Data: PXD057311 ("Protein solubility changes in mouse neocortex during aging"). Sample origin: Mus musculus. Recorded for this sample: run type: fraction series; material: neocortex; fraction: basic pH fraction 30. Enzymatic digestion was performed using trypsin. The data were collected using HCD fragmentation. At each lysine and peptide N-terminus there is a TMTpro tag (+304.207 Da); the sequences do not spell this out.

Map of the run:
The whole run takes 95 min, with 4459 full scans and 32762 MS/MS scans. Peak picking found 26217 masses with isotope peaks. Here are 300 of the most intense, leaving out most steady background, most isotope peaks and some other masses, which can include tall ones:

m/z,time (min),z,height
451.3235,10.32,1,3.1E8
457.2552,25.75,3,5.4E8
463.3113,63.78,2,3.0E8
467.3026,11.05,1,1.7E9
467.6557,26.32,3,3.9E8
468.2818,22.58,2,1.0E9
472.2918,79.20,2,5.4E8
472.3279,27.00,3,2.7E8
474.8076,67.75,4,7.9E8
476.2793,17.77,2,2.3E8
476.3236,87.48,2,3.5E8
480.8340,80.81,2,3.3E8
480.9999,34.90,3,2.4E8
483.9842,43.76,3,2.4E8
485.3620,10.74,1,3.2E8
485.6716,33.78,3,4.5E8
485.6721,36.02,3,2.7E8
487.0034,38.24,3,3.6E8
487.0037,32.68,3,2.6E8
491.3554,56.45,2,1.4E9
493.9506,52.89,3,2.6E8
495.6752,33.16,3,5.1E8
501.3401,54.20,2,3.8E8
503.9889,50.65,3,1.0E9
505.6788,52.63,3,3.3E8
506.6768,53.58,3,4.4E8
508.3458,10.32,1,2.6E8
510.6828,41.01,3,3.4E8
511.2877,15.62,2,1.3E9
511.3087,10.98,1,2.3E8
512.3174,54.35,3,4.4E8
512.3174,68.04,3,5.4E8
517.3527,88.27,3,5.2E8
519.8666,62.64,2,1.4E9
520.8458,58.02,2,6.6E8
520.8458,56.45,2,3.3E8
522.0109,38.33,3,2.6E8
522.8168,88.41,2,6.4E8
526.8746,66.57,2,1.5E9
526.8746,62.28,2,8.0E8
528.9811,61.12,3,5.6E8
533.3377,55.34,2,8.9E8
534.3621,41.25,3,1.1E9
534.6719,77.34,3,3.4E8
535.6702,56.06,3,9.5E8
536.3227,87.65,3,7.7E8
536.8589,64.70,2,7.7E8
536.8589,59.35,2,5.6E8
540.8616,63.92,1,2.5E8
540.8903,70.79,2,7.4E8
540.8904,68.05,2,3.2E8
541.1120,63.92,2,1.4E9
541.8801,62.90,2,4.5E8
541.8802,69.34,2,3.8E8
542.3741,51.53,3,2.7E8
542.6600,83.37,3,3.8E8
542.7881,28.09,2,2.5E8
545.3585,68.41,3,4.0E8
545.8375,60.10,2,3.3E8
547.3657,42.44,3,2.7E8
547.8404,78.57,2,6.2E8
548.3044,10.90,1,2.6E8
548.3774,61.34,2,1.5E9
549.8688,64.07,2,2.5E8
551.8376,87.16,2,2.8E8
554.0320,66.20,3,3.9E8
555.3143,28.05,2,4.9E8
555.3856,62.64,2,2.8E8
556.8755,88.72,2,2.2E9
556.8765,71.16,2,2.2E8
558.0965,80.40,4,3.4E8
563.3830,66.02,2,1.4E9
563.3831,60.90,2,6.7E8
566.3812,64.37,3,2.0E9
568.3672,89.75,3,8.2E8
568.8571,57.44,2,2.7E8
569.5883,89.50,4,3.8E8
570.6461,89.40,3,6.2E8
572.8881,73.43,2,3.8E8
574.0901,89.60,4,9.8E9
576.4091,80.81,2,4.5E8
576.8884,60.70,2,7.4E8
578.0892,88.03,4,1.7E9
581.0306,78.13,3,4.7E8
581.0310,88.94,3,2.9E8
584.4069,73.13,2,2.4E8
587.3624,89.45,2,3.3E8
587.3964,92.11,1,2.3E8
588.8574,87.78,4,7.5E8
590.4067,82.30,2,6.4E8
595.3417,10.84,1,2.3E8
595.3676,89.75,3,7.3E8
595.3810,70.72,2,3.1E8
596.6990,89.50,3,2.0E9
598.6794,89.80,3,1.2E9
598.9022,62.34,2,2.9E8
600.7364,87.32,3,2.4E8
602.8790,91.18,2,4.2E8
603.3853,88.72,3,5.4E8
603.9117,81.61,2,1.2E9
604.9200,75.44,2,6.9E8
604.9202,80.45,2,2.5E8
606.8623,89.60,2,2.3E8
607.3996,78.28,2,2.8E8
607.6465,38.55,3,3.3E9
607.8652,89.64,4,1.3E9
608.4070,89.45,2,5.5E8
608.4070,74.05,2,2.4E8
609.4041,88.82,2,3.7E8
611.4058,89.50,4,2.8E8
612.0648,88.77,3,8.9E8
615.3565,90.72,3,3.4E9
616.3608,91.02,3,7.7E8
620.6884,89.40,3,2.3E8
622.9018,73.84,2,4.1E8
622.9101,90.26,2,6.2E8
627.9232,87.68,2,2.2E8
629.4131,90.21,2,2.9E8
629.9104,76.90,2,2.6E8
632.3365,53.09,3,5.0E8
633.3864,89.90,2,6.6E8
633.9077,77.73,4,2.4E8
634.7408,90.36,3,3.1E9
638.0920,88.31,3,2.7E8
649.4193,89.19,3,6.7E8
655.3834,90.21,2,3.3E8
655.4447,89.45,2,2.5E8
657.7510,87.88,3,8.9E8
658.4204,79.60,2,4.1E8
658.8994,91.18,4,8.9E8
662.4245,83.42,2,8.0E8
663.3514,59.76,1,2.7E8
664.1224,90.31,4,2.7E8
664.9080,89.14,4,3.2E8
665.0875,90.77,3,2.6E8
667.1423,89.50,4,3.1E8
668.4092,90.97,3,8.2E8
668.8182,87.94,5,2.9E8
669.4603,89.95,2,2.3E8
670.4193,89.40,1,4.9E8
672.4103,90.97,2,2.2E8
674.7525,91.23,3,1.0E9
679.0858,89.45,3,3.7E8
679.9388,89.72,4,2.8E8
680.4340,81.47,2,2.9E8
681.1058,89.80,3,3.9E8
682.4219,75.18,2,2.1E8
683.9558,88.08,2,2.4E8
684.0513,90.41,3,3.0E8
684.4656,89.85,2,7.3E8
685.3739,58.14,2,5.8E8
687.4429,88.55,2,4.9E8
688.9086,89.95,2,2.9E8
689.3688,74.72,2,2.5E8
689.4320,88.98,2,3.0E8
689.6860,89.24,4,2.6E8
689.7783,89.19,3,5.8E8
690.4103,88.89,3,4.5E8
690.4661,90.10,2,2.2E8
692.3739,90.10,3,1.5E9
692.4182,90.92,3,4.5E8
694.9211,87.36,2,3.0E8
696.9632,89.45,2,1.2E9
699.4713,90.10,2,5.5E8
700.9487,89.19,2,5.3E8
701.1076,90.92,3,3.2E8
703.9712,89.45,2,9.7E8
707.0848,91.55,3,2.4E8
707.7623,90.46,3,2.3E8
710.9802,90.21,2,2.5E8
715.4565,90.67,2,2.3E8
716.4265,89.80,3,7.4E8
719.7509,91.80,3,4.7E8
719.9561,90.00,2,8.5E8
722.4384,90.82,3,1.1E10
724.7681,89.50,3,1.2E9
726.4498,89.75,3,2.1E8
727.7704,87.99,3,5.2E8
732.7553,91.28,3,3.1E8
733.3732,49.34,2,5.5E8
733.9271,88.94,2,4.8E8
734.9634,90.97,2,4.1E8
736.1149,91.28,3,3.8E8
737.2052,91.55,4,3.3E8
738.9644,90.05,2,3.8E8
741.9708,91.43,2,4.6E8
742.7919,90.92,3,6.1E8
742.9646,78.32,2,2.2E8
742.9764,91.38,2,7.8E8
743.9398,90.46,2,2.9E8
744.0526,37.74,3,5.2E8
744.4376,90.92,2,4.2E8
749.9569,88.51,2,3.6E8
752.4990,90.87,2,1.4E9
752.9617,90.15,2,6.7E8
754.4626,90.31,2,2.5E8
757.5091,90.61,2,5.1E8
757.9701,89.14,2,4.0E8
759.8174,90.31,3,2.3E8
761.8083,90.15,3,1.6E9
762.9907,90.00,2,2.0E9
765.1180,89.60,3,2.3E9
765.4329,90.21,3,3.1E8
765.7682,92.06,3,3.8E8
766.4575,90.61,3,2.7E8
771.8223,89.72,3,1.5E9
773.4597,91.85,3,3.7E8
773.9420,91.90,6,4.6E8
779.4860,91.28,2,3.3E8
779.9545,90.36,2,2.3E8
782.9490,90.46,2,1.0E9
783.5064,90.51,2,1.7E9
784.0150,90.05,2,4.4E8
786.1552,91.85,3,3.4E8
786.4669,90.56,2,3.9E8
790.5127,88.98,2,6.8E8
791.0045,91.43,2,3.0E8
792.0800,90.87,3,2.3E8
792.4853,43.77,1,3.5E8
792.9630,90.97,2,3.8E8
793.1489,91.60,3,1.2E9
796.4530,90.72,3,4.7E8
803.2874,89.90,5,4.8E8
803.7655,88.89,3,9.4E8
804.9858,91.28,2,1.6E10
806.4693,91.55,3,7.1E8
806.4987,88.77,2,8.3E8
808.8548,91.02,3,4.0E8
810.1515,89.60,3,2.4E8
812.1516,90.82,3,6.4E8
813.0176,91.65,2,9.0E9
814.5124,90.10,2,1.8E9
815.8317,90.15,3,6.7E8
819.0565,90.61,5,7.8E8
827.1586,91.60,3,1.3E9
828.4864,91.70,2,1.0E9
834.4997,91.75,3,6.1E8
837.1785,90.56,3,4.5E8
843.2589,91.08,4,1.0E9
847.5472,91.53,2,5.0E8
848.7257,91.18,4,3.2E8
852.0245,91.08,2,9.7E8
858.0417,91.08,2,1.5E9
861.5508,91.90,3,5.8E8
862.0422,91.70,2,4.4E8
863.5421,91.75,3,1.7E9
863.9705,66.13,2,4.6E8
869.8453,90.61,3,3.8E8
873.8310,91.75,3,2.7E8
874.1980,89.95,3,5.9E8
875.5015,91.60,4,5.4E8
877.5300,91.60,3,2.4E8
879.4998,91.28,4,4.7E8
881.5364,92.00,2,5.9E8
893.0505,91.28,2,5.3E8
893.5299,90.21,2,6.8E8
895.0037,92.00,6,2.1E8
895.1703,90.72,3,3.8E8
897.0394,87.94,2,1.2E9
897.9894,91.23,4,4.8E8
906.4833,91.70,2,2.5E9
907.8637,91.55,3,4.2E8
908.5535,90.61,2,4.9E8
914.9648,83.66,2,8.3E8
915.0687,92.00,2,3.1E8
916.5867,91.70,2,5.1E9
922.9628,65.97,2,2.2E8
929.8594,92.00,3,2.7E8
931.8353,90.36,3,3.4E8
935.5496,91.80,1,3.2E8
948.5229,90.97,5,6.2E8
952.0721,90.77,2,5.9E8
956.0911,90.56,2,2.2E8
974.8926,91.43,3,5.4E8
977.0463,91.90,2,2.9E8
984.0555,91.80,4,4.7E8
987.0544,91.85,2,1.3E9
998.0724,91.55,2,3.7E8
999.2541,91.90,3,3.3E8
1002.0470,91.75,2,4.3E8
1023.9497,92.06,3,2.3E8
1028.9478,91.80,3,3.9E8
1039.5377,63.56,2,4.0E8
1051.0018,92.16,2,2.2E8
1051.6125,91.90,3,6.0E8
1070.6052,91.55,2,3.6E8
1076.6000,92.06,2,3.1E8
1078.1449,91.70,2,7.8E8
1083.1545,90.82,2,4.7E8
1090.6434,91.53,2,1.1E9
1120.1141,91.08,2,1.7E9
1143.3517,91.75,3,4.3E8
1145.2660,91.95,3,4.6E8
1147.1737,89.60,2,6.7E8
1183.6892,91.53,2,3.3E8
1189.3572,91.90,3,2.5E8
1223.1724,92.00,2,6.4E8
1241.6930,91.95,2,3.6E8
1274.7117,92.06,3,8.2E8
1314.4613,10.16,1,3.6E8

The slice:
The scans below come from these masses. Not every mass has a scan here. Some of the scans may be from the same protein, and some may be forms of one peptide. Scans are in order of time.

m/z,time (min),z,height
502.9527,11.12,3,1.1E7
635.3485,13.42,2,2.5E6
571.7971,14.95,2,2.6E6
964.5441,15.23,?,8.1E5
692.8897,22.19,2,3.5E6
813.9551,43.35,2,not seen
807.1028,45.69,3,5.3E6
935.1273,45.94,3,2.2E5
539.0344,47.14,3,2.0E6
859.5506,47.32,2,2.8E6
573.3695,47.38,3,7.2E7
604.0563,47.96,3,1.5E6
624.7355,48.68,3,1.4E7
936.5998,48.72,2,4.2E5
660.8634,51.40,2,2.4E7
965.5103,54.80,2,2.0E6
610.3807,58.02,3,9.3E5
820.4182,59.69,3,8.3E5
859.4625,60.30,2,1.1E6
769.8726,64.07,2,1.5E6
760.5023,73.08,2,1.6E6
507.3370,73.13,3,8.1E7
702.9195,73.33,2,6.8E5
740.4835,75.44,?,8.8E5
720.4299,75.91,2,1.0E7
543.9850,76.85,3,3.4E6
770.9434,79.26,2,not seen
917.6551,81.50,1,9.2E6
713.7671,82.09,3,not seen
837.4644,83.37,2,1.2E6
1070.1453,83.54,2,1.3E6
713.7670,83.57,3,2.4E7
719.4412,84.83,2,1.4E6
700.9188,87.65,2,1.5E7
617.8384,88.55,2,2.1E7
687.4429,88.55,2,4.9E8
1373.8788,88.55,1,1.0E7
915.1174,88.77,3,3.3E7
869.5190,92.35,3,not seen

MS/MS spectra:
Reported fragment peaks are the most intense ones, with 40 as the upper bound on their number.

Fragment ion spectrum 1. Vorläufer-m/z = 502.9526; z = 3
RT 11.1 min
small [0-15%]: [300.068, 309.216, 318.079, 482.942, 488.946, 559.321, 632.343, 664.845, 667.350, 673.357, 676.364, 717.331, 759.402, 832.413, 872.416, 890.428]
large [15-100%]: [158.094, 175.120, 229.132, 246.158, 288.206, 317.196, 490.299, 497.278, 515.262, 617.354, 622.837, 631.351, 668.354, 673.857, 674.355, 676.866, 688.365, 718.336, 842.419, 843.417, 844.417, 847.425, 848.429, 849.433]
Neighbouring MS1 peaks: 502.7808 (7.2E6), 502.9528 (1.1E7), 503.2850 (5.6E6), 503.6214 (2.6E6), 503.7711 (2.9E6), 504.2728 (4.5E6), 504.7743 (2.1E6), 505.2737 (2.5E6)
Best match: RREESLGEAR - 90%
Source protein: Spectrin beta chain (Sptbn2, Q68FG2)
Peak assignments:
* 158.094 = y(1)-NH3
* 175.120 = y(1)
* 229.132 = y(2)-NH3
* 246.158 = y(2)
* 309.216 = b(2)²⁺
* 497.278 = precursor-NH3³⁺
* 515.262 = y(9)-NH3²⁺
* 622.837 = b(8)-NH3²⁺
* 631.351 = b(8)²⁺
* 632.343 = y(6)
* 872.416 = y(8)-H2O
* 890.428 = y(8)

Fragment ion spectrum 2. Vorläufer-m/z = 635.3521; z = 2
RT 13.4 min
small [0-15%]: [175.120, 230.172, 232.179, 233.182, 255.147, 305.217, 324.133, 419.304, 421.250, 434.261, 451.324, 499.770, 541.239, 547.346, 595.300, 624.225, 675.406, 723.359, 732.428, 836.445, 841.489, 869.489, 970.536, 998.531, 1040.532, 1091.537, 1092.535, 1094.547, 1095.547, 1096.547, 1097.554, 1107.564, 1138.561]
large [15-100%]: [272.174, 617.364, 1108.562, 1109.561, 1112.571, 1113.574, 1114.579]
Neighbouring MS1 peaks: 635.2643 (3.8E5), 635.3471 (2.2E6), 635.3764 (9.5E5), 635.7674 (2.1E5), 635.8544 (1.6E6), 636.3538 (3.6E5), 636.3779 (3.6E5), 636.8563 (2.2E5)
Best match: EIQGHEPR - 99%
Source protein: Spectrin beta chain (Sptbn2, Q68FG2)
Peak assignments:
* 175.120 = y(1)
* 255.147 = y(2)-NH3
* 272.174 = y(2)
* 305.217 = tag ion
* 324.133 = int(GHE)
* 434.261 = b(1)
* 499.770 = b(6)²⁺
* 547.346 = b(2)
* 595.300 = y(5)
* 675.406 = b(3)
* 723.359 = y(6)
* 732.428 = b(4)
* 836.445 = y(7)
* 841.489 = a(5)
* 869.489 = b(5)
* 970.536 = a(6)
* 998.531 = b(6)

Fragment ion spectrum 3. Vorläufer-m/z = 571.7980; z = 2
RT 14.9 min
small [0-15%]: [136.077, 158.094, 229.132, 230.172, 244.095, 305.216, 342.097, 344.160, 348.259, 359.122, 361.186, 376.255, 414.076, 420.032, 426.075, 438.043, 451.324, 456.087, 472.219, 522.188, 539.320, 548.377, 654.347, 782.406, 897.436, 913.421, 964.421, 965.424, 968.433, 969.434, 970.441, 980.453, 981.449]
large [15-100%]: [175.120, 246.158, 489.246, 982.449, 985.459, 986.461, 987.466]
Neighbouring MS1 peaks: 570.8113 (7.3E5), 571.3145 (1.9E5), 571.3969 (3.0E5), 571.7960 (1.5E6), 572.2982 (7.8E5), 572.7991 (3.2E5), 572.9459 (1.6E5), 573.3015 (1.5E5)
Best match: AYDQDAR - 99%
Source protein: Teneurin-4 (Tenm4, Q3UHK6)
Peak assignments:
* 136.077 = immonium Y
* 158.094 = y(1)-NH3
* 175.120 = y(1)
* 229.132 = y(2)-NH3
* 244.095 = int(DQ)
* 246.158 = y(2)
* 305.216 = tag ion
* 344.160 = y(3)-NH3
* 348.259 = a(1)
* 359.122 = int(DQD)
* 361.186 = y(3)
* 376.255 = b(1)
* 472.219 = y(4)-NH3
* 489.246 = y(4)
* 522.188 = int(YDQD)
* 539.320 = b(2)
* 654.347 = b(3)
* 782.406 = b(4)
* 897.436 = b(5)

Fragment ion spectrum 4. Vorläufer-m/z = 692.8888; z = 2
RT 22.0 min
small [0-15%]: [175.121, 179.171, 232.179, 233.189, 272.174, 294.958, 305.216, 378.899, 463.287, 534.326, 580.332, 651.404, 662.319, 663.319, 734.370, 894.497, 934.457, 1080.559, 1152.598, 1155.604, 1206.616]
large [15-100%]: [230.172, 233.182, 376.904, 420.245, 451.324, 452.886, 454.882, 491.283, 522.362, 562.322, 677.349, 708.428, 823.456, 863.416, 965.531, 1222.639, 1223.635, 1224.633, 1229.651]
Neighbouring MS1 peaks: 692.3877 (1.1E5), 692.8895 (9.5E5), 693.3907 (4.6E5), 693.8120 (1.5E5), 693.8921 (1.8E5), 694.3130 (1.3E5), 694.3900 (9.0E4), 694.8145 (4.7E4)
Best match: DAADGEAK - 99%
Source protein: Brain acid soluble protein 1 (Basp1, Q91XV3)
Peak assignments:
* 305.216 = tag ion
* 420.245 = b(1)
* 451.324 = y(1)
* 463.287 = a(2)
* 491.283 = b(2)
* 522.362 = y(2)
* 534.326 = a(3)
* 562.322 = b(3)
* 651.404 = y(3)
* 677.349 = b(4)
* 708.428 = y(4)
* 734.370 = b(5)
* 823.456 = y(5)
* 863.416 = b(6)
* 894.497 = y(6)
* 934.457 = b(7)
* 965.531 = y(7)

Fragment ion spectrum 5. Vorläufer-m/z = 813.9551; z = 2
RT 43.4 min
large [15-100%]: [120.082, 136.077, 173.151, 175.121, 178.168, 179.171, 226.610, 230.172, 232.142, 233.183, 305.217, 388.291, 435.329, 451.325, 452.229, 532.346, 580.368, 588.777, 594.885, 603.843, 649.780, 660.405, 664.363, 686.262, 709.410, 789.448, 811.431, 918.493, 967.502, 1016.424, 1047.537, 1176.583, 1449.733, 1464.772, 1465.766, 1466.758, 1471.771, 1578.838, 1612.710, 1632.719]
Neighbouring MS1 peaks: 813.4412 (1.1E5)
Best match: GGQLEEEEK - 98%
Source protein: Tetratricopeptide repeat protein 14 (Ttc14, Q9CSP9)
Peak assignments:
* 305.217 = tag ion
* 451.325 = y(1)
* 580.368 = y(2)
* 660.405 = b(4)
* 709.410 = y(3)
* 789.448 = b(5)
* 918.493 = b(6)
* 967.502 = y(5)
* 1047.537 = b(7)
* 1176.583 = b(8)

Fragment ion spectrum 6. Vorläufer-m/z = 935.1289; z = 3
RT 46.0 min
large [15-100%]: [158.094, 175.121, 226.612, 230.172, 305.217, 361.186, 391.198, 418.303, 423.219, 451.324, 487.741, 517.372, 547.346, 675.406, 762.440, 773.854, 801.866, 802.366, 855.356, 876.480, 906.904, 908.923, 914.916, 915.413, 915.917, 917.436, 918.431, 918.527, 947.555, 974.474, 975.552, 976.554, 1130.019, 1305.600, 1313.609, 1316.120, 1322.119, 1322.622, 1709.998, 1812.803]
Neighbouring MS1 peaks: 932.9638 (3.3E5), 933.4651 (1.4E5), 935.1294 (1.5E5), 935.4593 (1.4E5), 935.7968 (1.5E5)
Best match: LEQSNVPEGPGSGTGDESSGPRGER - 90%
Source protein: Spectrin beta chain (Sptbn2, Q68FG2)
Peak assignments:
* 158.094 = y(1)-NH3
* 175.121 = y(1)
* 305.217 = tag ion
* 361.186 = y(3)
* 418.303 = b(1)
* 423.219 = y(8)²⁺
* 487.741 = y(9)²⁺
* 547.346 = b(2)
* 675.406 = b(3)
* 762.440 = b(4)
* 801.866 = y(17)²⁺
* 876.480 = b(5)
* 914.916 = y(19)²⁺
* 947.555 = a(6)
* 974.474 = y(9)
* 975.552 = b(6)
* 976.554 = b(6) isotope

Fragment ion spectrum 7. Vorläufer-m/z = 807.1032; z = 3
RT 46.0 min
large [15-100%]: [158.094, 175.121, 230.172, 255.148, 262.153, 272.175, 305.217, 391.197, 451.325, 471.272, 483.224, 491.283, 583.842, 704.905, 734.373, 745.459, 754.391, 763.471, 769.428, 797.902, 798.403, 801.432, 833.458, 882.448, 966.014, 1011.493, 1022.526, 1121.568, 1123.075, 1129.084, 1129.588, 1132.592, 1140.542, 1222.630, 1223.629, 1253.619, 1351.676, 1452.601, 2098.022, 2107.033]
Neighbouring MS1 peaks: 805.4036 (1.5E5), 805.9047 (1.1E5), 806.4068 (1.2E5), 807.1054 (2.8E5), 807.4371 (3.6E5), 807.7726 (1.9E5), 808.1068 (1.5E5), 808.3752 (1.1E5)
Best match: ADNEKLEEQPGEQAPR - 99%
Source protein: Isoform 2 of Hepatoma-derived growth factor-related protein 2 (Hdgfl2, Q3UMU9-2) (or a close relative)
Peak assignments:
* 158.094 = y(1)-NH3
* 175.121 = y(1)
* 255.148 = y(2)-NH3
* 272.175 = y(2)
* 305.217 = tag ion
* 471.272 = y(4)
* 483.224 = int(PGEQA)
* 491.283 = b(2)
* 583.842 = b(5)²⁺
* 704.905 = b(7)²⁺
* 734.373 = b(4)
* 754.391 = y(7)
* 769.428 = b(8)²⁺
* 801.432 = precursor-NH3³⁺
* 833.458 = b(9)²⁺
* 882.448 = y(8)
* 966.014 = b(12)-H2O²⁺
* 1011.493 = y(9)
* 1022.526 = y(15)²⁺
* 1140.542 = y(10)
* 1253.619 = y(11)

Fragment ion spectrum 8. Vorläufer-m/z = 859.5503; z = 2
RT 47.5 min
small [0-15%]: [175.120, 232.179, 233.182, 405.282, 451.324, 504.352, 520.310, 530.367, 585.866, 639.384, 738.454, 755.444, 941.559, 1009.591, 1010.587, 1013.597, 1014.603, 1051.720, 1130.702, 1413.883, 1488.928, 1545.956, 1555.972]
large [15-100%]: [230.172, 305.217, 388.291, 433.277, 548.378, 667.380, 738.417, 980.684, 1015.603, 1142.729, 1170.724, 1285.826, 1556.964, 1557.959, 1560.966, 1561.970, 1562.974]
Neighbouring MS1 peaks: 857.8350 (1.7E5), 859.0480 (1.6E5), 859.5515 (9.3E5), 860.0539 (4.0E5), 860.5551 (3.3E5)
Best match: QSFAKPK - 99%
Source protein: Twinfilin-1 (Twf1, Q91YR1)
Peak assignments:
* 305.217 = tag ion
* 405.282 = a(1)
* 433.277 = b(1)
* 451.324 = y(1)
* 504.352 = int(AK)
* 520.310 = b(2)
* 530.367 = y(2)-H2O
* 548.378 = y(2)
* 585.866 = b(5)²⁺
* 639.384 = a(3)
* 667.380 = b(3)
* 738.417 = b(4)
* 738.454 = int(SFAK)
* 980.684 = y(3)
* 1051.720 = y(4)
* 1142.729 = a(5)
* 1170.724 = b(5)
* 1285.826 = y(6)

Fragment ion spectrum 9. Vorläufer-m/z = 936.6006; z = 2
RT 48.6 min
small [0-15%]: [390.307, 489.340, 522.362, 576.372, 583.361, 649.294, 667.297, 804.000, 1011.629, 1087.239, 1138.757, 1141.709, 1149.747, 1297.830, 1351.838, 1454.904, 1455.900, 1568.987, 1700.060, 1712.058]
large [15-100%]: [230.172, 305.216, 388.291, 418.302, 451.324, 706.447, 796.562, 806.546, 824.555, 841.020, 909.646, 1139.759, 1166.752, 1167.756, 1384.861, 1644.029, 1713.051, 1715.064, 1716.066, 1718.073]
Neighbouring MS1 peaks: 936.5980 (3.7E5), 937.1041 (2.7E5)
Best match: LASGTKPSAK - 99%
Source protein: Zinc finger protein 638 (Znf638, Q61464)
Peak assignments:
* 305.216 = tag ion
* 390.307 = a(1)
* 418.302 = b(1)
* 451.324 = y(1)
* 489.340 = b(2)
* 522.362 = y(2)
* 576.372 = b(3)
* 706.447 = y(4)
* 1138.757 = y(5)
* 1166.752 = b(6)
* 1454.904 = y(9)
* 1455.900 = y(9) isotope

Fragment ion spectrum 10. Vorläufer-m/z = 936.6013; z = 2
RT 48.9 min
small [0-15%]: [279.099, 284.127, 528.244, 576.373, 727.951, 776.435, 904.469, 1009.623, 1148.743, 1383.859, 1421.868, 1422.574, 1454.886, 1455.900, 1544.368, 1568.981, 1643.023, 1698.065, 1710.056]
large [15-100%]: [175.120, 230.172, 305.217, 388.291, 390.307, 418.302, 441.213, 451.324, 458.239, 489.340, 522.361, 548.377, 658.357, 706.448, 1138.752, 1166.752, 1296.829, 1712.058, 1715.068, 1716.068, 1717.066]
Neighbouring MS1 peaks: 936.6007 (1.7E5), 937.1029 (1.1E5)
Same precursor as scan 9 and at about the same time. The peaks in common include scan 9's b(2), b(3), b(6), y(1), y(2), y(4), y(5) and y(9).
Best match: LASGTKPSAK - 99%
Source protein: Zinc finger protein 638 (Znf638, Q61464)
Peak assignments:
* 305.217 = tag ion
* 390.307 = a(1)
* 418.302 = b(1)
* 451.324 = y(1)
* 489.340 = b(2)
* 522.361 = y(2)
* 548.377 = a(3)
* 576.373 = b(3)
* 706.448 = y(4)
* 727.951 = y(9)²⁺
* 1138.752 = y(5)
* 1148.743 = b(6)-H2O
* 1166.752 = b(6)
* 1296.829 = y(7)
* 1383.859 = y(8)
* 1421.868 = b(9)
* 1454.886 = y(9)
* 1455.900 = y(9) isotope

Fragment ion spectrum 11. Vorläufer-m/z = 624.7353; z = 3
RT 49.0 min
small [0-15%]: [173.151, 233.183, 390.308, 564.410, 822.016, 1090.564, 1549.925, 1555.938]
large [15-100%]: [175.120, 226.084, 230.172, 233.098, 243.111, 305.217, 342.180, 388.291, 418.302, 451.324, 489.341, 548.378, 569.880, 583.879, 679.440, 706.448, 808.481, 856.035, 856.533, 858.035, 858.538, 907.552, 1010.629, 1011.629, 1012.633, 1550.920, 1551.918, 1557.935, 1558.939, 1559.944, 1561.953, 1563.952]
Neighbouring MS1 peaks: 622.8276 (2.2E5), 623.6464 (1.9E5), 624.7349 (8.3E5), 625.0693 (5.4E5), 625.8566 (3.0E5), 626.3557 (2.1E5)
Same neutral mass as scan 9, at another charge and at about the same time. Shared peaks include scan 9's b(1), b(2), y(1) and y(4).
Best match: LASGTKPSAK - 99%
Source protein: Zinc finger protein 638 (Znf638, Q61464)
Peak assignments:
* 305.217 = tag ion
* 390.308 = a(1)
* 418.302 = b(1)
* 451.324 = y(1)
* 489.341 = b(2)
* 548.378 = a(3)
* 569.880 = y(5)²⁺
* 583.879 = b(6)²⁺
* 706.448 = y(4)

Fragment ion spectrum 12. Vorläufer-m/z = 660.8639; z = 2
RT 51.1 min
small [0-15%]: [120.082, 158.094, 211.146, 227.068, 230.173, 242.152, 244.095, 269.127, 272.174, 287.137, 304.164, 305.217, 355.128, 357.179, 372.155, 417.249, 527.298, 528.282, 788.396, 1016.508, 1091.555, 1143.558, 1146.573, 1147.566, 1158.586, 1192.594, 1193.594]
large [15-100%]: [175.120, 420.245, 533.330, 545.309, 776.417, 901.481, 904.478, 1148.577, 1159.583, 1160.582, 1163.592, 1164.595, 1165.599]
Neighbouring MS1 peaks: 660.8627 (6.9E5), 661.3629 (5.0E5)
Best match: DIQDQLER - 99%
Source protein: Cyclin-dependent kinase 14 (Cdk14, O35495)
Peak assignments:
* 158.094 = y(1)-NH3
* 175.120 = y(1)
* 242.152 = int(IQ)
* 244.095 = int(QD)
* 287.137 = y(2)-NH3
* 304.164 = y(2)
* 305.217 = tag ion
* 357.179 = int(IQD)
* 372.155 = int(QDQ)
* 417.249 = y(3)
* 420.245 = b(1)
* 527.298 = y(4)-H2O
* 528.282 = y(4)-NH3
* 533.330 = b(2)
* 545.309 = y(4)
* 776.417 = b(4)
* 788.396 = y(6)
* 901.481 = y(7)
* 904.478 = b(5)

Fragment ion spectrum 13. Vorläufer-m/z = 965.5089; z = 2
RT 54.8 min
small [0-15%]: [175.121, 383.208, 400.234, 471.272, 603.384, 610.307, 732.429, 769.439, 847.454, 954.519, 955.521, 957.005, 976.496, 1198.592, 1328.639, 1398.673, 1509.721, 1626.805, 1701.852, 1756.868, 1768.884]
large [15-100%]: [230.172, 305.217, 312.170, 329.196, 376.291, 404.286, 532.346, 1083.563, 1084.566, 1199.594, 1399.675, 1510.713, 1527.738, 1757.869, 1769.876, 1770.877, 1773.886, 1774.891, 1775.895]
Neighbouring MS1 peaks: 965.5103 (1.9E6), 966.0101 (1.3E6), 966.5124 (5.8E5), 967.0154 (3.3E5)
Best match: VQAEDEANGLQAAPGR - 99%
Source protein: CAP-Gly domain-containing linker protein 1 (Clip1, Q922J3)
Peak assignments:
* 175.121 = y(1)
* 305.217 = tag ion
* 312.170 = y(3)-NH3
* 329.196 = y(3)
* 376.291 = a(1)
* 383.208 = y(4)-NH3
* 400.234 = y(4)
* 404.286 = b(1)
* 471.272 = y(5)
* 532.346 = b(2)
* 603.384 = b(3)
* 732.429 = b(4)
* 769.439 = y(8)
* 847.454 = b(5)
* 954.519 = y(10)
* 955.521 = y(10) isotope
* 957.005 = precursor-NH3²⁺
* 976.496 = b(6)
* 1083.563 = y(11)
* 1198.592 = y(12)
* 1398.673 = y(14)

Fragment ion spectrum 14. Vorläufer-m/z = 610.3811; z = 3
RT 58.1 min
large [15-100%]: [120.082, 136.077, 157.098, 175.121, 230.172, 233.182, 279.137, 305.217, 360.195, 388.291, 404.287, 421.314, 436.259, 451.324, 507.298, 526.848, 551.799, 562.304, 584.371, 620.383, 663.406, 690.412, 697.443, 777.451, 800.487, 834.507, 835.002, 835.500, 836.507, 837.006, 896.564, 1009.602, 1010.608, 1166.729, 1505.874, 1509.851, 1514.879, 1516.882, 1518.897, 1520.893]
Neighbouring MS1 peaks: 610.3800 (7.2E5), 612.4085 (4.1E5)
Best match: MALKNPDK - 99%
Source protein: Serine protease inhibitor A3M (Serpina3m, Q03734)
Peak assignments:
* 305.217 = tag ion
* 436.259 = b(1)
* 451.324 = y(1)
* 507.298 = b(2)
* 526.848 = b(4)²⁺
* 620.383 = b(3)
* 663.406 = y(3)
* 697.443 = y(7)²⁺
* 777.451 = y(4)
* 1166.729 = b(5)

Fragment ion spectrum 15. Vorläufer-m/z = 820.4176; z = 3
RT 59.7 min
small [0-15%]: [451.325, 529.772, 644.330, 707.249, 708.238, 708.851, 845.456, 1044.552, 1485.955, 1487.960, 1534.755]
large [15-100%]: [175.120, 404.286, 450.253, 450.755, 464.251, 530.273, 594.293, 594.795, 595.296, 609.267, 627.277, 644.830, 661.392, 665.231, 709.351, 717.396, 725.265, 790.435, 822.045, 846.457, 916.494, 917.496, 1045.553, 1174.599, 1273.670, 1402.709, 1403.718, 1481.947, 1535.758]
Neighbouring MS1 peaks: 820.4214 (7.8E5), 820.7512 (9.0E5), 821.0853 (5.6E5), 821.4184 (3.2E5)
Best match: VQEEHMEVEQAQGPSLTSR - 99%
Source protein: HSPB1-associated protein 1 (Hspbap1, Q8BK58)
Peak assignments:
* 175.120 = y(1)
* 404.286 = b(1)
* 464.251 = b(5)²⁺
* 529.772 = b(6)²⁺
* 594.293 = b(7)²⁺
* 661.392 = b(3)
* 717.396 = y(7)
* 790.435 = b(4)
* 845.456 = y(8)
* 916.494 = y(9)
* 1044.552 = y(10)
* 1045.553 = y(10) isotope

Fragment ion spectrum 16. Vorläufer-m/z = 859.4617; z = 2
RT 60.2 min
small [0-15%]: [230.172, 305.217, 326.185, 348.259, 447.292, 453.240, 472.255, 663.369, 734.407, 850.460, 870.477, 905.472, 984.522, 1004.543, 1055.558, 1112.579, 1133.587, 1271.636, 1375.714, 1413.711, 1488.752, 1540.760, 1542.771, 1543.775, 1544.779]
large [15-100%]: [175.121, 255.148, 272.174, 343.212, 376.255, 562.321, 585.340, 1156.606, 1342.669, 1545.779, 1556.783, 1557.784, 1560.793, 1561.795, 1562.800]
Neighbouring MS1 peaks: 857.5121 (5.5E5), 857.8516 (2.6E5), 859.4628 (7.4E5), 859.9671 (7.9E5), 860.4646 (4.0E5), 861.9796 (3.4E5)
Best match: AADTANGVELEAPR - 99%
Source protein: Proline-rich coiled-coil 2B (Prrc2b, F8WHT3)
Peak assignments:
* 175.121 = y(1)
* 255.148 = y(2)-NH3
* 272.174 = y(2)
* 305.217 = tag ion
* 326.185 = y(3)-NH3
* 343.212 = y(3)
* 348.259 = a(1)
* 376.255 = b(1)
* 447.292 = b(2)
* 472.255 = y(4)
* 562.321 = b(3)
* 585.340 = y(5)
* 663.369 = b(4)
* 734.407 = b(5)
* 850.460 = precursor-H2O²⁺
* 870.477 = y(8)
* 905.472 = b(7)
* 984.522 = y(9)
* 1004.543 = b(8)
* 1055.558 = y(10)
* 1133.587 = b(9)
* 1156.606 = y(11)
* 1271.636 = y(12)
* 1342.669 = y(13)
* 1375.714 = b(11)

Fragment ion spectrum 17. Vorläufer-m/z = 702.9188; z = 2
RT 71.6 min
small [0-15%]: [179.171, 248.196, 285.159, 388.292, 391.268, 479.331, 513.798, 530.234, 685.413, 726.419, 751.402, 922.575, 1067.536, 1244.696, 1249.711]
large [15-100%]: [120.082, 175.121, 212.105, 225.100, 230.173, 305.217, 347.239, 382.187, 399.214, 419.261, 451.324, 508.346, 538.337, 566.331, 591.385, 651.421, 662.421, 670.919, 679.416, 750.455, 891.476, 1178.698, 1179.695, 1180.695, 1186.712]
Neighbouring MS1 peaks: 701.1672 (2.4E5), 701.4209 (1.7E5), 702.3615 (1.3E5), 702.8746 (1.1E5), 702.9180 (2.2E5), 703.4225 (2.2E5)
Best match: NFIAM[Oxidation]GK - 99%
Source protein: BAR/IMD domain-containing adapter protein 2 (Baiap2, Q8BKX1)
Peak assignments:
* 120.082 = immonium F
* 305.217 = tag ion
* 391.268 = a(1)
* 419.261 = b(1)
* 451.324 = y(1)
* 508.346 = y(2)
* 538.337 = a(2)
* 566.331 = b(2)
* 591.385 = y(3)-CH4SO
* 651.421 = a(3)
* 662.421 = y(4)-CH4SO
* 670.919 = precursor-CH4SO²⁺
* 679.416 = b(3)
* 726.419 = y(4)
* 750.455 = b(4)
* 922.575 = y(6)-CH4SO

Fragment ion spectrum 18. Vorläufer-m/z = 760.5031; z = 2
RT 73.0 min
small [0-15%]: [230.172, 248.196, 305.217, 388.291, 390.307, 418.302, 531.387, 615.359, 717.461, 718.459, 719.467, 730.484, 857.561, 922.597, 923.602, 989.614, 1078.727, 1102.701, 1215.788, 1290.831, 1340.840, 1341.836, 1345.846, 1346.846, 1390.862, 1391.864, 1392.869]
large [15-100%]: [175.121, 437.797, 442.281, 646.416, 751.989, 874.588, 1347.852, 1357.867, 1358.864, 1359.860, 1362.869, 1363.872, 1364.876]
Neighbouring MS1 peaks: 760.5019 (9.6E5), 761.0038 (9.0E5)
Best match: LLDKPGLR - 99%
Source protein: 1,5-anhydro-D-fructose reductase (Akr1e2, Q9DCT1)
Peak assignments:
* 175.121 = y(1)
* 305.217 = tag ion
* 390.307 = a(1)
* 418.302 = b(1)
* 437.797 = y(5)²⁺
* 442.281 = y(4)
* 531.387 = b(2)
* 646.416 = b(3)
* 751.989 = precursor-NH3²⁺
* 857.561 = y(5)-NH3
* 874.588 = y(5)
* 989.614 = y(6)
* 1078.727 = b(4)
* 1102.701 = y(7)

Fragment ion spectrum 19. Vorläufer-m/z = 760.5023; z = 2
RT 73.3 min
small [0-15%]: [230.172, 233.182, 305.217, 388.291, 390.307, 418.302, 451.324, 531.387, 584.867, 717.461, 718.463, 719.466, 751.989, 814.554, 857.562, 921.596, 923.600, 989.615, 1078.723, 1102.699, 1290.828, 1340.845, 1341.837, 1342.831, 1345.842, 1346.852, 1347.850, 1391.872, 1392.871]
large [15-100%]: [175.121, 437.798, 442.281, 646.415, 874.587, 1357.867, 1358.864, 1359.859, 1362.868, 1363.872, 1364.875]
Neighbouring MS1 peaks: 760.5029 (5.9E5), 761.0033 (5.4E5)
Same precursor as scan 18 and at about the same time. Shared peaks include that scan's b(3), b(4), y(1), y(4), y(5), y(5)²⁺, y(6) and y(7).
Best match: LLDKPGLR - 99%
Source protein: 1,5-anhydro-D-fructose reductase (Akr1e2, Q9DCT1)
Peak assignments:
* 175.121 = y(1)
* 305.217 = tag ion
* 390.307 = a(1)
* 418.302 = b(1)
* 437.798 = y(5)²⁺
* 442.281 = y(4)
* 531.387 = b(2)
* 646.415 = b(3)
* 751.989 = precursor-NH3²⁺
* 857.562 = y(5)-NH3
* 874.587 = y(5)
* 989.615 = y(6)
* 1078.723 = b(4)
* 1102.699 = y(7)

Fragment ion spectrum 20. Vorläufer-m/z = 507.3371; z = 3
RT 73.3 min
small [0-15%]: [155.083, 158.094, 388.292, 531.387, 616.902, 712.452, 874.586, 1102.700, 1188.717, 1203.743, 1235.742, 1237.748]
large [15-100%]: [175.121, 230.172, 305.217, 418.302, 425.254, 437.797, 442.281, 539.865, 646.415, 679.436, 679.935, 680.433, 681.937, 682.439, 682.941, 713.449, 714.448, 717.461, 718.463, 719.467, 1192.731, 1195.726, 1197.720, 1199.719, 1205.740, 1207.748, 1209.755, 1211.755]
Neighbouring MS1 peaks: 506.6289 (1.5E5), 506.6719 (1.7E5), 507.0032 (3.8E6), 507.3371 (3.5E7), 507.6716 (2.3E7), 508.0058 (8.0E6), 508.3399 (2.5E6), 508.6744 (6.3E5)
The same neutral mass as scan 19, in a different charge state and at about the same time. Shared peaks include scan 19's b(1), b(2), b(3), y(1), y(4), y(5), y(5)²⁺ and y(7).
Best match: LLDKPGLR - 99%
Source protein: 1,5-anhydro-D-fructose reductase (Akr1e2, Q9DCT1)
Peak assignments:
* 158.094 = y(1)-NH3
* 175.121 = y(1)
* 305.217 = tag ion
* 418.302 = b(1)
* 425.254 = y(4)-NH3
* 437.797 = y(5)²⁺
* 442.281 = y(4)
* 531.387 = b(2)
* 539.865 = b(4)²⁺
* 616.902 = b(6)²⁺
* 646.415 = b(3)
* 874.586 = y(5)
* 1102.700 = y(7)

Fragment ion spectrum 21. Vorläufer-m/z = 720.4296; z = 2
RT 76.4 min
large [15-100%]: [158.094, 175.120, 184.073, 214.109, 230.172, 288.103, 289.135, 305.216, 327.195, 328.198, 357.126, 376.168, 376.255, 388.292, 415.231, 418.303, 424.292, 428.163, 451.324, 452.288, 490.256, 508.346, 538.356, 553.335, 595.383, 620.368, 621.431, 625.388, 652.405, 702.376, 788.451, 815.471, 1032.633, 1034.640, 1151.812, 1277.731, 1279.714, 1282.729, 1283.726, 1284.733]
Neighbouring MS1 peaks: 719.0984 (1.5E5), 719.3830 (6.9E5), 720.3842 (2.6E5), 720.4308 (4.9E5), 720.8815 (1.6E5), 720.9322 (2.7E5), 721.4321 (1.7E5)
Best match: FTVYSSK - 99%
Source protein: Cyclin-dependent kinase 14 (Cdk14, O35495)
Peak assignments:
* 305.216 = tag ion
* 424.292 = a(1)
* 451.324 = y(1)
* 452.288 = b(1)
* 538.356 = y(2)
* 553.335 = b(2)
* 625.388 = y(3)
* 652.405 = b(3)
* 788.451 = y(4)
* 815.471 = b(4)

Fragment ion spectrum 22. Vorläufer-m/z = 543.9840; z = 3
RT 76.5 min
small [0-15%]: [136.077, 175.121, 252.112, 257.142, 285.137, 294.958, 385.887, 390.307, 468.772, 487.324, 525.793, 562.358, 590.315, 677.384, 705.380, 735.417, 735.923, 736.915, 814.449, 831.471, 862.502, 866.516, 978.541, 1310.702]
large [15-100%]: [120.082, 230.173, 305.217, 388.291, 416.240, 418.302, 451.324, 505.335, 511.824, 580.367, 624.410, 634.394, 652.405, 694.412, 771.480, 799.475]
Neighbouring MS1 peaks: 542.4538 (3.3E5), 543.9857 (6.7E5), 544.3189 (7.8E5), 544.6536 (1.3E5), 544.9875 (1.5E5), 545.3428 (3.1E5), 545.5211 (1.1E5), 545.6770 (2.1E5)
Best match: ISFFHNEK - 99%
Source protein: Low affinity immunoglobulin gamma Fc region receptor II (Fcgr2, P08101) (or a close relative)
Peak assignments:
* 120.082 = immonium F
* 252.112 = int(HN)
* 257.142 = int(FH-CO)
* 285.137 = int(FH)
* 305.217 = tag ion
* 390.307 = a(1)
* 416.240 = y(4)²⁺
* 418.302 = b(1)
* 451.324 = y(1)
* 468.772 = b(5)²⁺
* 487.324 = b(2)-H2O
* 505.335 = b(2)
* 525.793 = b(6)²⁺
* 562.358 = y(2)-H2O
* 580.367 = y(2)
* 590.315 = b(7)²⁺
* 624.410 = a(3)
* 634.394 = b(3)-H2O
* 652.405 = b(3)
* 677.384 = y(3)-NH3
* 694.412 = y(3)
* 771.480 = a(4)
* 799.475 = b(4)
* 814.449 = y(4)-NH3
* 831.471 = y(4)
* 978.541 = y(5)

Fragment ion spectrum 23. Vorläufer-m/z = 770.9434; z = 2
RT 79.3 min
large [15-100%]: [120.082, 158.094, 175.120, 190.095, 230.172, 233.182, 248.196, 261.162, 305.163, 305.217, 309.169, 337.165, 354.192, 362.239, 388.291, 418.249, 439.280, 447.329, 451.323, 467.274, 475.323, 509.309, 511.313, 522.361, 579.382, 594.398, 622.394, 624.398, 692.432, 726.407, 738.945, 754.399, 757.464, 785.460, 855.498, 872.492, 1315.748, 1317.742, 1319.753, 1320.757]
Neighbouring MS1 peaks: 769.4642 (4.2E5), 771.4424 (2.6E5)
Best match: GIFYSM[Oxidation]AK - 99%
Source protein: Multidrug resistance-associated protein 1 (Abcc1, O35379)
Peak assignments:
* 120.082 = immonium F
* 305.217 = tag ion
* 362.239 = b(1)
* 447.329 = a(2)
* 451.323 = y(1)
* 475.323 = b(2)
* 522.361 = y(2)
* 594.398 = a(3)
* 622.394 = b(3)
* 692.432 = y(4)-CH4SO
* 738.945 = precursor-CH4SO²⁺
* 757.464 = a(4)
* 785.460 = b(4)
* 855.498 = y(5)-CH4SO
* 872.492 = b(5)

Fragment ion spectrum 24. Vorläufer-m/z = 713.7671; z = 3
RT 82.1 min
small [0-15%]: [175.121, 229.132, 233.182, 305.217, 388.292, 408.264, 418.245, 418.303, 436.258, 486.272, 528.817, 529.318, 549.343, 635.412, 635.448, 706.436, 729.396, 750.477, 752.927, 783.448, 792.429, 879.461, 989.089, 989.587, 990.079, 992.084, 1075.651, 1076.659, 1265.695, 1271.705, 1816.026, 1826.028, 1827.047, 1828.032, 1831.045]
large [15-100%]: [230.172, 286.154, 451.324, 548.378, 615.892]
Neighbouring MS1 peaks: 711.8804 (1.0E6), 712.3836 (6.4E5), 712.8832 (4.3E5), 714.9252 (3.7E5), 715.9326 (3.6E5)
Best match: MIYASSKDAIK - 99%
Source protein: Destrin (Dstn, Q9R0P5) (or a close relative)
Peak assignments:
* 305.217 = tag ion
* 408.264 = a(1)
* 436.258 = b(1)
* 451.324 = y(1)
* 549.343 = b(2)
* 635.412 = y(6)²⁺
* 635.448 = y(3)
* 750.477 = y(4)
* 752.927 = b(8)²⁺
* 783.448 = b(4)

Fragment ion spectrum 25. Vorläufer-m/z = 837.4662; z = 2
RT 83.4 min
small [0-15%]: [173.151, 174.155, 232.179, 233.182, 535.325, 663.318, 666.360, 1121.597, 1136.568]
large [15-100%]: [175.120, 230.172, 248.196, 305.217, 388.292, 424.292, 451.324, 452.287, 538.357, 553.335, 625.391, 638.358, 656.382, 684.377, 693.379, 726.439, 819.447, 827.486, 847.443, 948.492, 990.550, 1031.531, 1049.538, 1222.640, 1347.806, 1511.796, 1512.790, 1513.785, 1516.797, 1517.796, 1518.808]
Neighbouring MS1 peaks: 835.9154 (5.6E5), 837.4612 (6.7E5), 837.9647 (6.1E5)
Best match: FTMYTTSSK - 99%
Source protein: DENN domain containing 4A (Dennd4a, E9Q8V6)
Peak assignments:
* 305.217 = tag ion
* 424.292 = a(1)
* 451.324 = y(1)
* 452.287 = b(1)
* 535.325 = b(2)-H2O
* 538.357 = y(2)
* 553.335 = b(2)
* 625.391 = y(3)
* 656.382 = a(3)
* 666.360 = b(3)-H2O
* 684.377 = b(3)
* 726.439 = y(4)
* 819.447 = a(4)
* 827.486 = y(5)
* 847.443 = b(4)
* 948.492 = b(5)
* 990.550 = y(6)
* 1031.531 = b(6)-H2O
* 1049.538 = b(6)
* 1121.597 = y(7)
* 1136.568 = b(7)
* 1222.640 = y(8)

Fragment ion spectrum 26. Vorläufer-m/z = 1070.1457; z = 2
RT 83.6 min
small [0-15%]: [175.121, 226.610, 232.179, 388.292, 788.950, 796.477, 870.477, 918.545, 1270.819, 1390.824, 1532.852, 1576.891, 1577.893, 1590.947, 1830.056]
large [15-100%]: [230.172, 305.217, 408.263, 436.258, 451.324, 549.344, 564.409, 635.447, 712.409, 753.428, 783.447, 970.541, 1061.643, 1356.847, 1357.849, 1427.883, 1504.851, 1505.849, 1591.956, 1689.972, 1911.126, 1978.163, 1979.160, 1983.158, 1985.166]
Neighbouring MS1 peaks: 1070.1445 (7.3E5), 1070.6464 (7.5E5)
Same neutral mass as scan 24, in a different charge state. The peaks in common include that scan's b(1), b(2), b(4), y(1) and y(3).
Best match: MIYASSKDAIK - 99%
Source protein: Destrin (Dstn, Q9R0P5) (or a close relative)
Peak assignments:
* 305.217 = tag ion
* 408.263 = a(1)
* 436.258 = b(1)
* 451.324 = y(1)
* 549.344 = b(2)
* 564.409 = y(2)
* 635.447 = y(3)
* 712.409 = b(3)
* 783.447 = b(4)
* 870.477 = b(5)
* 1061.643 = precursor-NH3²⁺
* 1356.847 = y(7)
* 1357.849 = y(7) isotope
* 1427.883 = y(8)
* 1504.851 = b(8)
* 1590.947 = y(9)

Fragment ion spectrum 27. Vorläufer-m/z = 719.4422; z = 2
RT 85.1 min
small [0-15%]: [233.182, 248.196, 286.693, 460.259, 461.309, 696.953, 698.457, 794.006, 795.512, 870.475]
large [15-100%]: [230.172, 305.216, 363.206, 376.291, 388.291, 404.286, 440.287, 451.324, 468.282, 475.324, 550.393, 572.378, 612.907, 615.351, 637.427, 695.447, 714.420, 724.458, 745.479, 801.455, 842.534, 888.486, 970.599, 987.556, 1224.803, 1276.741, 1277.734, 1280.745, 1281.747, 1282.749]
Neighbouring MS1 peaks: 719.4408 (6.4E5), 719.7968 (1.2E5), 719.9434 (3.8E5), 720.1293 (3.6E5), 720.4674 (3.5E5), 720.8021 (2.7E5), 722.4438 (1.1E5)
Best match: YFVSSVK - 99%
Source protein: Mannose-binding protein C (Mbl2, P41317)
Peak assignments:
* 305.216 = tag ion
* 440.287 = a(1)
* 451.324 = y(1)
* 468.282 = b(1)
* 550.393 = y(2)
* 615.351 = b(2)
* 637.427 = y(3)
* 714.420 = b(3)
* 724.458 = y(4)
* 801.455 = b(4)
* 870.475 = b(5)-H2O
* 888.486 = b(5)
* 970.599 = y(6)
* 987.556 = b(6)

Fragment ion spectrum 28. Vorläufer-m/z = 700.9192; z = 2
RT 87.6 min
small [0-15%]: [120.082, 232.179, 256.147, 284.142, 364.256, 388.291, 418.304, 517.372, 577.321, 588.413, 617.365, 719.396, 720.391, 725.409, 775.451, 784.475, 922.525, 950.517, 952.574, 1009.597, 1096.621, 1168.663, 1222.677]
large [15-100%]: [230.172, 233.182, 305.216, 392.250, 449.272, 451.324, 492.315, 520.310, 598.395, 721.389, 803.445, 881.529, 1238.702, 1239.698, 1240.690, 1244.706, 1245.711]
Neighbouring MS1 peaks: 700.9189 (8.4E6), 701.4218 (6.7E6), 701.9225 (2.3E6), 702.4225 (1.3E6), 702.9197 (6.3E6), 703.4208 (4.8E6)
Best match: SGAPWFK - 99%
Source protein: Nexilin (Nexn, Q7TPW1)
Peak assignments:
* 120.082 = immonium F
* 256.147 = int(PW-CO)
* 284.142 = int(PW)
* 305.216 = tag ion
* 364.256 = a(1)
* 392.250 = b(1)
* 449.272 = b(2)
* 451.324 = y(1)
* 492.315 = a(3)
* 520.310 = b(3)
* 598.395 = y(2)
* 617.365 = b(4)
* 775.451 = a(5)
* 784.475 = y(3)
* 803.445 = b(5)
* 881.529 = y(4)
* 922.525 = a(6)
* 950.517 = b(6)
* 952.574 = y(5)
* 1009.597 = y(6)

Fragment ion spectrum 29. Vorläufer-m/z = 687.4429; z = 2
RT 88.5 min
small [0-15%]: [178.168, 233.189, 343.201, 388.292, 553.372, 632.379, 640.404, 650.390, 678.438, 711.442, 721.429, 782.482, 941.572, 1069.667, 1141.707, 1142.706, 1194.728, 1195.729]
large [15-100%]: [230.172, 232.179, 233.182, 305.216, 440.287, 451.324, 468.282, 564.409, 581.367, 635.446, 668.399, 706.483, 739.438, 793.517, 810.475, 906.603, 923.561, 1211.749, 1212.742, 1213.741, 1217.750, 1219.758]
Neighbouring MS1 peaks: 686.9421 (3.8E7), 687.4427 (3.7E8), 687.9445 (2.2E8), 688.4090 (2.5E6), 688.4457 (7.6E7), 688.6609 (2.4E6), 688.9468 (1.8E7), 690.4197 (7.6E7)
Best match: YLSAALK - 99%
Source protein: BAR/IMD domain-containing adapter protein 2 (Baiap2, Q8BKX1)
Peak assignments:
* 305.216 = tag ion
* 343.201 = int(LSAA)
* 440.287 = a(1)
* 451.324 = y(1)
* 468.282 = b(1)
* 553.372 = a(2)
* 564.409 = y(2)
* 581.367 = b(2)
* 635.446 = y(3)
* 640.404 = a(3)
* 650.390 = b(3)-H2O
* 668.399 = b(3)
* 678.438 = precursor-H2O²⁺
* 706.483 = y(4)
* 711.442 = a(4)
* 721.429 = b(4)-H2O
* 739.438 = b(4)
* 782.482 = a(5)
* 793.517 = y(5)
* 810.475 = b(5)
* 906.603 = y(6)
* 923.561 = b(6)

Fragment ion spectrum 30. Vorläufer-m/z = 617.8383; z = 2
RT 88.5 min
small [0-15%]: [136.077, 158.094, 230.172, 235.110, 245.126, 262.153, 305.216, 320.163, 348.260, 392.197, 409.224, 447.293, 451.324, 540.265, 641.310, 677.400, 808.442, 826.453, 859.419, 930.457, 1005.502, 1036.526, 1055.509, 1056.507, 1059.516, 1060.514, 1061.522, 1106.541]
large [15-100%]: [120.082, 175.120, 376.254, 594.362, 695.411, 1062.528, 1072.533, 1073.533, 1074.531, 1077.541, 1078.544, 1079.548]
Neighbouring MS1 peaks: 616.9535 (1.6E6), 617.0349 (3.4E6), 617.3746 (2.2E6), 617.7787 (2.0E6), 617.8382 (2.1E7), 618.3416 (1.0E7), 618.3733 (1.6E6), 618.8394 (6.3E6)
Best match: AAFTMFSR - 99%
Source protein: Lysosomal protective protein (Ctsa, P16675)
Peak assignments:
* 120.082 = immonium F
* 158.094 = y(1)-NH3
* 175.120 = y(1)
* 245.126 = y(2)-NH3
* 262.153 = y(2)
* 305.216 = tag ion
* 320.163 = int(AFT)
* 348.260 = a(1)
* 376.254 = b(1)
* 392.197 = y(3)-NH3
* 409.224 = y(3)
* 447.293 = b(2)
* 540.265 = y(4)
* 594.362 = b(3)
* 641.310 = y(5)
* 677.400 = b(4)-H2O
* 695.411 = b(4)
* 808.442 = b(5)-H2O
* 826.453 = b(5)
* 859.419 = y(7)

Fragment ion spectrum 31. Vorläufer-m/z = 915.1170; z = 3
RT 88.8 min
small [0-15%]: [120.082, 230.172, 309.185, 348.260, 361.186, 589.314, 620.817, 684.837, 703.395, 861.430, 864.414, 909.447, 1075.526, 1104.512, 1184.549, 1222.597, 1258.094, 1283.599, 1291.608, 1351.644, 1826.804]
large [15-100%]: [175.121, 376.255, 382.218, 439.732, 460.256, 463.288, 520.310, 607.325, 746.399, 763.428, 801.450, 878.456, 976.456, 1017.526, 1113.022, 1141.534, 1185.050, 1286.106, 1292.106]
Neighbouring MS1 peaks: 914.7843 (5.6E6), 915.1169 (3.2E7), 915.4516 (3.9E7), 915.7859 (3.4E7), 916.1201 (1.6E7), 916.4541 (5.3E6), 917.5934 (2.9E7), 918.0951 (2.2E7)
Best match: ASGPPSSETQEEFVDDFRVGER - 99%
Source protein: CAP-Gly domain-containing linker protein 1 (Clip1, Q922J3)
Peak assignments:
* 120.082 = immonium F
* 175.121 = y(1)
* 348.260 = a(1)
* 361.186 = y(3)
* 376.255 = b(1)
* 382.218 = y(6)²⁺
* 439.732 = y(7)²⁺
* 460.256 = y(4)
* 463.288 = b(2)
* 520.310 = b(3)
* 684.837 = y(11)²⁺
* 746.399 = y(6)-NH3
* 763.428 = y(6)
* 801.450 = b(6)
* 861.430 = y(7)-NH3
* 878.456 = y(7)
* 909.447 = precursor-NH3³⁺
* 976.456 = y(8)-NH3
* 1017.526 = b(8)
* 1075.526 = y(9)-NH3
* 1184.549 = y(21)²⁺
* 1185.050 = y(21)²⁺ isotope
* 1222.597 = y(10)-NH3
* 1351.644 = y(11)-NH3

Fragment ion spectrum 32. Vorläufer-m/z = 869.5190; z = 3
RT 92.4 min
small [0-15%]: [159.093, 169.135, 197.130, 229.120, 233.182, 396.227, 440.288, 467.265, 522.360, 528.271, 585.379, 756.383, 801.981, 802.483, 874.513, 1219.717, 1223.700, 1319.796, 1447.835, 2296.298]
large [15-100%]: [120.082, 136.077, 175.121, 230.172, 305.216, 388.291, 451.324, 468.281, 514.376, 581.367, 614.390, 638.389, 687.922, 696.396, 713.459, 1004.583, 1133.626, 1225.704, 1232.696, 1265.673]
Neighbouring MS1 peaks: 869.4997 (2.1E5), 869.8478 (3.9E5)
Best match: YLDFKVVEGSFVYK - 99%
Source protein: Rab GDP dissociation inhibitor alpha (Gdi1, P50396)
Peak assignments:
* 120.082 = immonium F
* 136.077 = immonium Y
* 229.120 = int(LD)
* 305.216 = tag ion
* 440.288 = a(1)
* 451.324 = y(1)
* 468.281 = b(1)
* 581.367 = b(2)
* 614.390 = y(2)
* 638.389 = b(5)²⁺
* 687.922 = b(6)²⁺
* 696.396 = b(3)
* 713.459 = y(3)
* 801.981 = b(8)²⁺
* 802.483 = b(8)²⁺ isotope
* 1004.583 = y(6)
* 1133.626 = y(7)
* 1232.696 = y(8)

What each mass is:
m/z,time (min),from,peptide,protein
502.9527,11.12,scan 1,RREESLGEAR,Sptbn2
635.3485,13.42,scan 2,EIQGHEPR,Sptbn2
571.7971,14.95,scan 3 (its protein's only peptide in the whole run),AYDQDAR,Tenm4 (rests on one peptide)
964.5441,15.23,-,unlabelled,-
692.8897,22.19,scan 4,DAADGEAK,Basp1
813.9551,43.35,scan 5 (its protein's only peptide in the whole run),GGQLEEEEK,Ttc14 (rests on one peptide)
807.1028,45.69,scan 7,ADNEKLEEQPGEQAPR,Hdgfl2 (or a close relative)
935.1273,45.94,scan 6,LEQSNVPEGPGSGTGDESSGPRGER,Sptbn2
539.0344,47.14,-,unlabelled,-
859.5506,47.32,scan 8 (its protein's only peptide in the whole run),QSFAKPK,Twf1 (rests on one peptide)
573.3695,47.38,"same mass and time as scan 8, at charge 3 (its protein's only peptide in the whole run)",QSFAKPK,Twf1 (rests on one peptide)
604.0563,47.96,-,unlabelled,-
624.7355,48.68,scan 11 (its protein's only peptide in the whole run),LASGTKPSAK,Znf638 (rests on one peptide)
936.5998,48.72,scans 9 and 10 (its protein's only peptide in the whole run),LASGTKPSAK,Znf638 (rests on one peptide)
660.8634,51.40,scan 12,DIQDQLER,Cdk14
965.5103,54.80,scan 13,VQAEDEANGLQAAPGR,Clip1
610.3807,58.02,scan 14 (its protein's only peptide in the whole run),MALKNPDK,Serpina3m (rests on one peptide)
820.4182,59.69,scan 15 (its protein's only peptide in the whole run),VQEEHMEVEQAQGPSLTSR,Hspbap1 (rests on one peptide)
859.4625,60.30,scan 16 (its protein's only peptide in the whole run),AADTANGVELEAPR,Prrc2b (rests on one peptide)
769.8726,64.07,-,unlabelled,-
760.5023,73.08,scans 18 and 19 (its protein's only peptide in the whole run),LLDKPGLR,Akr1e2 (rests on one peptide)
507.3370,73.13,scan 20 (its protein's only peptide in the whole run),LLDKPGLR,Akr1e2 (rests on one peptide)
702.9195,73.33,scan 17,NFIAM[Oxidation]GK,Baiap2
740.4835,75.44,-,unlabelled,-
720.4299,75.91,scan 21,FTVYSSK,Cdk14
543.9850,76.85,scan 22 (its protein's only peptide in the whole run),ISFFHNEK,Fcgr2 (or a close relative) (rests on one peptide)
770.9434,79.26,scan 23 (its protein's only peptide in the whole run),GIFYSM[Oxidation]AK,Abcc1 (rests on one peptide)
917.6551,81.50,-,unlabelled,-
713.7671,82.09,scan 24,MIYASSKDAIK,Dstn (or a close relative)
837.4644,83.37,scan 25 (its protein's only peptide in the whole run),FTMYTTSSK,Dennd4a (rests on one peptide)
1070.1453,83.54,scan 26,MIYASSKDAIK,Dstn (or a close relative)
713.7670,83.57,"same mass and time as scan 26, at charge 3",MIYASSKDAIK,Dstn (or a close relative)
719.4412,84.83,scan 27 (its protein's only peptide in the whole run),YFVSSVK,Mbl2 (rests on one peptide)
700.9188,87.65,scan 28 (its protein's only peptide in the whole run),SGAPWFK,Nexn (rests on one peptide)
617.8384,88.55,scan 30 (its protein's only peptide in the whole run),AAFTMFSR,Ctsa (rests on one peptide)
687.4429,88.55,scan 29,YLSAALK,Baiap2
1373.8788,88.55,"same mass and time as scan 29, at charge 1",YLSAALK,Baiap2
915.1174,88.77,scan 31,ASGPPSSETQEEFVDDFRVGER,Clip1
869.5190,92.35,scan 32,YLDFKVVEGSFVYK,Gdi1

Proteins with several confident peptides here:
- Scans 1, 2 and 6: 3 peptides of Spectrin beta chain (Sptbn2, Q68FG2). These scans cover residues 1056-1065, 1536-1543 and 2158-2182 of its 2388 residues.
- Scans 12 and 21: 2 peptides of Cyclin-dependent kinase 14 (Cdk14, O35495). These scans cover residues 337-344 and 371-377 of its 469 residues.
- Scans 13 and 31: 2 peptides of CAP-Gly domain-containing linker protein 1 (Clip1, Q922J3). These scans cover residues 42-63 and 128-143 of its 1391 residues.
- Scans 17 and 29: 2 peptides of BAR/IMD domain-containing adapter protein 2 (Baiap2, Q8BKX1). These scans cover residues 30-36 and 115-121 of its 535 residues.